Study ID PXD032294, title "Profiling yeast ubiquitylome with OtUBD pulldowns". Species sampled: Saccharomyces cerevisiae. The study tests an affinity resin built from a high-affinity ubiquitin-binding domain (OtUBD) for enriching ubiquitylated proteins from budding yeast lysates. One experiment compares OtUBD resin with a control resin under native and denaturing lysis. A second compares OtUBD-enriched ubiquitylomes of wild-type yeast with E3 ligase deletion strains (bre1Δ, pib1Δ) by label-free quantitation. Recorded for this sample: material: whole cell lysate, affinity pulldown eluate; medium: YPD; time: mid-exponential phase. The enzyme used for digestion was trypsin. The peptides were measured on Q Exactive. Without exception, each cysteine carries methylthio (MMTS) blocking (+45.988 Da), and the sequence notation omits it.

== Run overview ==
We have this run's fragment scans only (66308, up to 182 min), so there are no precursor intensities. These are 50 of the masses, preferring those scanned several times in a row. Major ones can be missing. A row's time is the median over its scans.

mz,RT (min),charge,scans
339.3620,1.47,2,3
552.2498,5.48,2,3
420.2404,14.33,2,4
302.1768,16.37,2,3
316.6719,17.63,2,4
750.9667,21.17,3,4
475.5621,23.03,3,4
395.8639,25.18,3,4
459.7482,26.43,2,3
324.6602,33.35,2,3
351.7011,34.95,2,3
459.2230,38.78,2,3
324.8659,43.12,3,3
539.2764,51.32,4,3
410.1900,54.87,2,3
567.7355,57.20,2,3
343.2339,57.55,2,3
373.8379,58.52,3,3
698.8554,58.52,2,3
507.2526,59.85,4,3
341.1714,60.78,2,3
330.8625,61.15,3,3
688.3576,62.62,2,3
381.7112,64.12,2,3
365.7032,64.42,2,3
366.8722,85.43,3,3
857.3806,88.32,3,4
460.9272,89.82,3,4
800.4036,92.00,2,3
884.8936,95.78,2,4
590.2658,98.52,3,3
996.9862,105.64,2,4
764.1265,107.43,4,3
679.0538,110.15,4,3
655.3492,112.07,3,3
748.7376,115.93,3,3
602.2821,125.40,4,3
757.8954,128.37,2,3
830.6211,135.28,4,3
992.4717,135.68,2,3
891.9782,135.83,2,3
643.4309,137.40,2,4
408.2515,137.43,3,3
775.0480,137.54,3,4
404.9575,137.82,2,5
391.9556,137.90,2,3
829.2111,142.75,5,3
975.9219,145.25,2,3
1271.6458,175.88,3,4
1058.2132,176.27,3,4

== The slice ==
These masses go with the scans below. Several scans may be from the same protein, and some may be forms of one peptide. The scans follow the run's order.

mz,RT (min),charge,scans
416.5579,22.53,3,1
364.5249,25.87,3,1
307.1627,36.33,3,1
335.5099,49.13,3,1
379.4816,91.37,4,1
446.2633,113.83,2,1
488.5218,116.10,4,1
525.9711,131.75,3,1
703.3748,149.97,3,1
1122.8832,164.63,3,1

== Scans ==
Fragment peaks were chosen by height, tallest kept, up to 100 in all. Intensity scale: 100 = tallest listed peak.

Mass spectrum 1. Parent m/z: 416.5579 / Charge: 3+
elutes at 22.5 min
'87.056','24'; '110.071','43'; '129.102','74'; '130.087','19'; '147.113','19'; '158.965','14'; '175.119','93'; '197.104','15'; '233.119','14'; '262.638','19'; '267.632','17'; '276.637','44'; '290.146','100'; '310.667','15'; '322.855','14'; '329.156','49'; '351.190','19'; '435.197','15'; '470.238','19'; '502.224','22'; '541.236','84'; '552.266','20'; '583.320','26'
Putative IDs:
1. RGHNSIIGHEK | firm, 99%
Fragment ions:
- y1-18, 129.102
- b5^2, 276.637
- immonium H, 110.071
- y5, 583.320
- immonium N, 87.056
- b5, 552.266
- y4, 470.238
- y1-17, 130.087
- b3, 351.190
- y1, 147.113
- b5-18^2, 267.632
- b2-17, 197.104
- b4^2, 233.119

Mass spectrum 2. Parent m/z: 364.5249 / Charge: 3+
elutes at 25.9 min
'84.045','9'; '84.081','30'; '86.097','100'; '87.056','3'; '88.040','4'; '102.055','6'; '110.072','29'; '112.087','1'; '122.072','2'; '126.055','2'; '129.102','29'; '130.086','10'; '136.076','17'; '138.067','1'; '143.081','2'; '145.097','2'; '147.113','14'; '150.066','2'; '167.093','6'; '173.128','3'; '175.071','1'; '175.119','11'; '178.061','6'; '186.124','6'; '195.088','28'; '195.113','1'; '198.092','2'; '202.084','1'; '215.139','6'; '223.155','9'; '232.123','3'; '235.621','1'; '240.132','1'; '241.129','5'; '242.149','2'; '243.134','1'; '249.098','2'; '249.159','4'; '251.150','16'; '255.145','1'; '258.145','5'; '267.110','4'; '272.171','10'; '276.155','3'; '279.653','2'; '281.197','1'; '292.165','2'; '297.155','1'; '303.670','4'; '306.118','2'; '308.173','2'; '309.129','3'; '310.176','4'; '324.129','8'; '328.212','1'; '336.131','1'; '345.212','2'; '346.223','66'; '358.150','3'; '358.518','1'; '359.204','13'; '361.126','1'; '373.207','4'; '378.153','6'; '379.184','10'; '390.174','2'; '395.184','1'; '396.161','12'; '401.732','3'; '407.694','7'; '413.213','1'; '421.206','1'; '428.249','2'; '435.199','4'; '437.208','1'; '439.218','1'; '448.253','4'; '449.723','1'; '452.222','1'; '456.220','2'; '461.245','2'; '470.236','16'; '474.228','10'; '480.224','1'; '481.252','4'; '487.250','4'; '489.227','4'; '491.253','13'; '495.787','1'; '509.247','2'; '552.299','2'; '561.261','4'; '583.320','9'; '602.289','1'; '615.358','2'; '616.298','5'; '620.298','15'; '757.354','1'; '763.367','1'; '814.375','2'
Against scan 1, this peptide measures about 156.10 Da lighter. The peaks in common include that scan's y1, y4 and y5. Moved by the same mass: that scan's b3 to 195.088 (b2 here), b5 to 396.161 (b4 here).
Putative IDs:
1. GHNSIIGHEK | firm, 99%
Fragment ions:
- immonium L/I, 86.097
- immonium K-17, 84.081
- y1-18, 129.102
- immonium H, 110.072
- b2, 195.088
- y4, 470.236
- y1, 147.113
- b4, 396.161
- y1-17, 130.086
- y5, 583.320
- immonium E-18, 84.045
- int(GHE), 324.129
- a2, 167.093
- b4-18, 378.153
- immonium E, 102.055
- y2-18, 258.145
- a5, 481.252
- y2, 276.155
- immonium N, 87.056
- b3, 309.129
- int(NSII), 428.249
- b5, 509.247
- int(GHE-18), 306.118
- y5^2, 292.165
- int(IGH), 308.173
- p-18^3, 358.518
- y4-18, 452.222
- y3, 413.213
- y4^2, 235.621
Likely co-fragmented peptide: LYGHESTQR (3+), giving y1 175.119, y4 491.253, y5 620.298, y6 757.354, y7 814.375

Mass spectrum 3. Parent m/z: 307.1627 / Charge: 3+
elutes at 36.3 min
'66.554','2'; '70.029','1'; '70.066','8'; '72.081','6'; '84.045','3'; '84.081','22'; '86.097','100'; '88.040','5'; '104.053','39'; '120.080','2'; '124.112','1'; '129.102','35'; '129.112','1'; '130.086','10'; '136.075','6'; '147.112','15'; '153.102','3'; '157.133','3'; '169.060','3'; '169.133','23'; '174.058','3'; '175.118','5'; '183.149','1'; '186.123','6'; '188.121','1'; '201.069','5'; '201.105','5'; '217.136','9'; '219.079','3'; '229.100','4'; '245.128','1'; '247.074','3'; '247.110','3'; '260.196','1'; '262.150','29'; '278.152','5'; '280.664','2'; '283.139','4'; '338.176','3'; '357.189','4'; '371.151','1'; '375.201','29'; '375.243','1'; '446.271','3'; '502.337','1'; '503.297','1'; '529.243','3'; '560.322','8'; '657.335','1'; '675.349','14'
Putative IDs:
1. KDDNWLK selected as M+1 | firm, 98%
Fragment ions:
- immonium L/I, 86.097
- y1-18, 129.102
- immonium K-17, 84.081
- y1, 147.112
- y5, 675.349
- y1-17, 130.086
- y4, 560.322
- immonium D, 88.040
- y3, 446.271
- y5^2, 338.176
- int(DNWL), 529.243
- y4^2, 280.664
- y2, 260.196
- y5-18, 657.335

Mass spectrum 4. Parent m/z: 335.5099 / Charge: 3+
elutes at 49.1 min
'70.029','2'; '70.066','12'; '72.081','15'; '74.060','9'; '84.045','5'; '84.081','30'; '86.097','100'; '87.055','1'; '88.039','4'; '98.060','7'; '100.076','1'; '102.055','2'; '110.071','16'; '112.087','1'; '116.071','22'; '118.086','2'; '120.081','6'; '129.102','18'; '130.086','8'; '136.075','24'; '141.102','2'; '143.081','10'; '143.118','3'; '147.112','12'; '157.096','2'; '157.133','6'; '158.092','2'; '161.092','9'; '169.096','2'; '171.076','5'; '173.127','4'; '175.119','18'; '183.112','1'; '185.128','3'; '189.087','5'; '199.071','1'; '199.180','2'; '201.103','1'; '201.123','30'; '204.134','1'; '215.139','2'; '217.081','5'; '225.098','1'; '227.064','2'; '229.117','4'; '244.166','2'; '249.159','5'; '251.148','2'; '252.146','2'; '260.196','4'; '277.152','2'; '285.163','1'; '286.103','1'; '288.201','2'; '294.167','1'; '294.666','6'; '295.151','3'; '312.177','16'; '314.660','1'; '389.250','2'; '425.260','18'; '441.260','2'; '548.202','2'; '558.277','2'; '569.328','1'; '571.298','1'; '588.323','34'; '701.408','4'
Putative IDs:
1. STDIYIHR | firm, 99%
Fragment ions:
- immonium L/I, 86.097
- y4, 588.323
- int(DI-28), 201.123
- immonium Y, 136.075
- y1, 175.119
- y3, 425.260
- y2, 312.177
- immonium H, 110.071
- immonium T, 74.060
- a2, 161.092
- y4^2, 294.666
- int(IY-28), 249.159
- b2, 189.087
- int(TD), 217.081
- b2-18, 171.076
- int(DI), 229.117
- immonium D, 88.039
- y5, 701.408
- y2-17, 295.151
- int(IY), 277.152
- int(IH), 251.148
- y1-17, 158.092
- b3-18, 286.103
- y2-18, 294.167
- int(TD-18), 199.071
- y4-17, 571.298
- immonium R-17, 112.087

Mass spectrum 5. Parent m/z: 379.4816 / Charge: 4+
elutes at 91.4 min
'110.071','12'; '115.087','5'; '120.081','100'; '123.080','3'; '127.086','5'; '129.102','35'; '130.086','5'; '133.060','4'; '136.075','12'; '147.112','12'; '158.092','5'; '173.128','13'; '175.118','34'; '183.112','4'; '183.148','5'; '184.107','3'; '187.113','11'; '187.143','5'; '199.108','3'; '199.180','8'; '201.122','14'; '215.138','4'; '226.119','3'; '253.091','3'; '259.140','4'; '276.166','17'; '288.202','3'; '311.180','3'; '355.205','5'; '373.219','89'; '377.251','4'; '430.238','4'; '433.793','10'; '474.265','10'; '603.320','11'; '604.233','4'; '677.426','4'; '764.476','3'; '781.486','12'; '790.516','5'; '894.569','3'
Putative IDs:
1. NKKPISLIFTPTR | firm, 99%
Fragment ions:
- immonium F, 120.081
- y3, 373.219
- y1, 175.118
- y2, 276.166
- int(IS), 201.122
- int(IS-28), 173.128
- b7, 781.486
- y5-18, 603.320
- y3^2, 187.113
- y4, 474.265
- y1-17, 158.092
- y3-18, 355.205
- int(IS-18), 183.112
- y2-17, 259.140
- b8, 894.569
- int(TP), 199.108
- b2-17, 226.119

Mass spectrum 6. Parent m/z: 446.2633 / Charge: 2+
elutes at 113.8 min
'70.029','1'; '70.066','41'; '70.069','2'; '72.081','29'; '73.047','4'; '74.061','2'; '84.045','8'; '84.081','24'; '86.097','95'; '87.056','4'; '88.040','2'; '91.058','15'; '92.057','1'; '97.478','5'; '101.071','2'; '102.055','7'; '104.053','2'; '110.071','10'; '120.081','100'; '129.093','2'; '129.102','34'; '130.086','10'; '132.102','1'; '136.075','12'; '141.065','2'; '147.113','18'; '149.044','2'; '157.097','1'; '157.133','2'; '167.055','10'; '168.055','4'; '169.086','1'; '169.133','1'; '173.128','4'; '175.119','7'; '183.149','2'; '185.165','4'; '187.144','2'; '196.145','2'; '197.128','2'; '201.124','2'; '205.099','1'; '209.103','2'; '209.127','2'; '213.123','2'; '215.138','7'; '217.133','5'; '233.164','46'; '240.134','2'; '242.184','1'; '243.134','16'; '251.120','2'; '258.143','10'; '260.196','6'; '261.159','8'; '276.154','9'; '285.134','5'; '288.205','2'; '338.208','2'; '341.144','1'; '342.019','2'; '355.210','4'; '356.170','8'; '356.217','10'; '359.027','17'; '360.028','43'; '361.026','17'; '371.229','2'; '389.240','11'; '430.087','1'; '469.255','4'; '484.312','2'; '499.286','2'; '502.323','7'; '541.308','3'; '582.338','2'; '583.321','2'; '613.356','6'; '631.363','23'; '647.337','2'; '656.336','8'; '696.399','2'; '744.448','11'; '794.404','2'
Putative IDs:
1. FLELLEK | firm, 99%
Fragment ions:
- immonium F, 120.081
- immonium L/I, 86.097
- a2, 233.164
- y1-18, 129.102
- immonium K-17, 84.081
- y5, 631.363
- y1, 147.113
- int(LE), 243.134
- y6, 744.448
- y3, 389.240
- y2-18, 258.143
- int(LEL), 356.217
- y1-17, 130.086
- y2, 276.154
- b2, 261.159
- immonium E-18, 84.045
- immonium E, 102.055
- int(LE-28), 215.138
- y4, 502.323
- y5-18, 613.356
- y4-18, 484.312
- int(LEL-18), 338.208
- y3-18, 371.229

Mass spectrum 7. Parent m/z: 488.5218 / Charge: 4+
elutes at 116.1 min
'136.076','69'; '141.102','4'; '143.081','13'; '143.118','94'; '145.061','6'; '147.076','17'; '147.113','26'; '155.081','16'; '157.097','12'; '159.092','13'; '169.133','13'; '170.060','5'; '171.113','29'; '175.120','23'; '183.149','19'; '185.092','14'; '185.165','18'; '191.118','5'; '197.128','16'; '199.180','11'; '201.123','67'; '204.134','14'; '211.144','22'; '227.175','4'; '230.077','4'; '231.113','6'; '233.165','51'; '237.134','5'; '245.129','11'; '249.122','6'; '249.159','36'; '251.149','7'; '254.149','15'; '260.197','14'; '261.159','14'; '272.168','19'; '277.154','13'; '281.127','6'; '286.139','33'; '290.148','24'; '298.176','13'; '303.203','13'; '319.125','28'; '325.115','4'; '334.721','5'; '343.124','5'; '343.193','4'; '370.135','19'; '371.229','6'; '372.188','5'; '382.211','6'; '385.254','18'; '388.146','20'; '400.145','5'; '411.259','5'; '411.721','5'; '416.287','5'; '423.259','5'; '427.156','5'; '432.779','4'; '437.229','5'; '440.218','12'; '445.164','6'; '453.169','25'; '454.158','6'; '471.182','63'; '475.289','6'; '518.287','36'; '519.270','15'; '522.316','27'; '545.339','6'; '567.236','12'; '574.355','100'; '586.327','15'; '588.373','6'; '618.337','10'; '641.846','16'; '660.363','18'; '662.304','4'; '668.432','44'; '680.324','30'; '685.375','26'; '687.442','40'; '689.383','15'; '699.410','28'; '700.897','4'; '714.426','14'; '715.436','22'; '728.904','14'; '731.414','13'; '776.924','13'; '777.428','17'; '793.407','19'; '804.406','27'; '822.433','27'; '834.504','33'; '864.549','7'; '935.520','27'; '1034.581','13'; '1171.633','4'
Putative IDs:
1. GLDIPGVQHVIHYHLPR | firm, 99%
Fragment ions:
- a2, 143.118
- immonium Y, 136.076
- y13^3, 518.287
- b3, 286.139
- b2, 171.113
- y7, 935.520
- y6, 822.433
- y4, 522.316
- y5, 685.375
- y1, 175.120
- y2, 272.168
- y3, 385.254
- y13^2+i, 777.428
- y10-17^2, 641.846
- y9^2, 586.327
- int(PGVQH), 519.270
- int(PGV), 254.149
- y13^2, 776.924
- y8, 1034.581
- int(PGVQHV), 618.337
- y6^2, 411.721
- y5^2, 343.193
- y9, 1171.633
Likely co-fragmented peptide: AAFISALVGK (2+), giving b2 143.081, y1 147.113, y2 204.134, b3 290.148, y3 303.203, y4 416.287, y6 574.355, y7 687.442, y8 834.504

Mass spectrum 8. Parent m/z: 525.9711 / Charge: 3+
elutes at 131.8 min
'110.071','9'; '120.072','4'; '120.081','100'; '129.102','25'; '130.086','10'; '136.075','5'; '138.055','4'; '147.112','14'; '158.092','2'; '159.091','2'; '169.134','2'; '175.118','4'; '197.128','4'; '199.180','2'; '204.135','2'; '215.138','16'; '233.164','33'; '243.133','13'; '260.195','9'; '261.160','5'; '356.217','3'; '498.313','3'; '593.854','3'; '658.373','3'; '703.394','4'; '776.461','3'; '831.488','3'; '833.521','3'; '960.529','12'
Against scan 6, this peptide measures about 684.38 Da heavier. Recurring here: scan 6's b2 and y1. Moved by the same mass: scan 6's y2 to 960.529 (y8 here).
Putative IDs:
1. FLELLEKDNTLIK | firm, 99%
Fragment ions:
- immonium F, 120.081
- a2, 233.164
- y1-18, 129.102
- int(TL), 215.138
- y1, 147.112
- int(LE), 243.133
- y8, 960.529
- y1-17, 130.086
- y2, 260.195
- b2, 261.160
- int(TL-18), 197.128
- y6, 703.394
- y11^2, 658.373
- y10^2, 593.854
- int(LEL), 356.217
- y7, 831.488

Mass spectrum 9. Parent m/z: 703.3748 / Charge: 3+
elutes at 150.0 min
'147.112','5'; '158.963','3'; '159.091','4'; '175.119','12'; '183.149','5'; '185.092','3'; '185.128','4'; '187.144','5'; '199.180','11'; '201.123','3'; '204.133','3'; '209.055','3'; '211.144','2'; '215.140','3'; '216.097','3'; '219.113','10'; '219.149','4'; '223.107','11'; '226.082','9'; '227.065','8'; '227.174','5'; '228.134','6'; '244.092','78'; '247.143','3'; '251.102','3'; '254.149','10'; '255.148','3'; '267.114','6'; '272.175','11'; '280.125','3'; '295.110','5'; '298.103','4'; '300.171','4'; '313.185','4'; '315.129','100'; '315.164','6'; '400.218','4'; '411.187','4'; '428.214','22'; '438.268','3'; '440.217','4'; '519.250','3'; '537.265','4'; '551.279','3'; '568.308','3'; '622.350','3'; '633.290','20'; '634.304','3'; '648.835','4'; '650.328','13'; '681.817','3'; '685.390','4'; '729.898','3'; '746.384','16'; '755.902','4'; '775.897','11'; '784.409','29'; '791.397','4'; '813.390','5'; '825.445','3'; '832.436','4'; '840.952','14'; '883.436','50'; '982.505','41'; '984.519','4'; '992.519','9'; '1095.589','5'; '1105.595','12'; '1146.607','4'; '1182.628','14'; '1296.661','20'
Putative IDs:
1. DQALIGTINSIVHINSQER | firm, 99%
Fragment ions:
- b3, 315.129
- b2, 244.092
- y7, 883.436
- y8, 982.505
- y14^2, 784.409
- b4, 428.214
- y5, 633.290
- y11, 1296.661
- y6, 746.384
- y10, 1182.628
- y15^2, 840.952
- y1, 175.119
- y14-17^2, 775.897
- int(LI-28), 199.180
- b2-18, 226.082
- b2-17, 227.065
- int(INS), 315.164
- int(IN), 228.134
- y9, 1095.589
- int(LI), 227.174
- int(TI-28), 187.144
- b4-17, 411.187
- y13^2, 755.902
- int(AL), 185.128
- b3-17, 298.103
- a4, 400.218
- y11^2, 648.835
- y15-17^2, 832.436
- int(QAL), 313.185
- b14-17^2, 729.898
- a2, 216.097
- int(TI), 215.140
- y4, 519.250
- int(SI), 201.123

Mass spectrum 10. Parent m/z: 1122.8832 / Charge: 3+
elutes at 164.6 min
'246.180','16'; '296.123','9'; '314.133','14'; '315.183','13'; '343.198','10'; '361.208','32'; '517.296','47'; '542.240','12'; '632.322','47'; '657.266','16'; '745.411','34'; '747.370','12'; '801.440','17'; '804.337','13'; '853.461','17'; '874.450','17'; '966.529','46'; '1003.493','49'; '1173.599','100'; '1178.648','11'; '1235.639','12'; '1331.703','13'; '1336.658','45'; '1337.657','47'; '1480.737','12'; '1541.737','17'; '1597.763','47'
Putative IDs:
1. LNWKPVDIPDTLDDFGGFYGLEEIDGVDVK | good, 90%
Fragment ions:
- y11, 1173.599
- y9, 1003.493
- y6, 632.322
- y5, 517.296
- y15, 1597.763
- y12+i, 1337.657
- b8, 966.529
- y12, 1336.658
- y7, 745.411
- y3, 361.208
- b7, 853.461
- y8, 874.450
- y2, 246.180
- int(PDT), 314.133
- int(WK), 315.183
- int(PDTLD), 542.240
- y3-18, 343.198
- int(PDT-18), 296.123

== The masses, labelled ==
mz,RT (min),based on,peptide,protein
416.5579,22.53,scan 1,RGHNSIIGHEK,MAK5
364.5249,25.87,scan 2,GHNSIIGHEK,MAK5
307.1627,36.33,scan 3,KDDNWLK selected as M+1,MAK5
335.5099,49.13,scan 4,STDIYIHR,MAK5
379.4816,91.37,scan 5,NKKPISLIFTPTR,MAK5
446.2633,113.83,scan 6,FLELLEK,MAK5
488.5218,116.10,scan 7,GLDIPGVQHVIHYHLPR,MAK5
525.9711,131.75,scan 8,FLELLEKDNTLIK,MAK5
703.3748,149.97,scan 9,DQALIGTINSIVHINSQER,SIR2
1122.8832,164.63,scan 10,LNWKPVDIPDTLDDFGGFYGLEEIDGVDVK,MAK5

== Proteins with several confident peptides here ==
- Scans 1, 2, 3, 4, 5, 6, 7, 8 and 10: 9 peptides of ATP-dependent RNA helicase MAK5 (MAK5, P38112). These scans cover residues 26-55, 241-253, 310-322, 542-566, 660-666 and 748-758 of its 773 residues.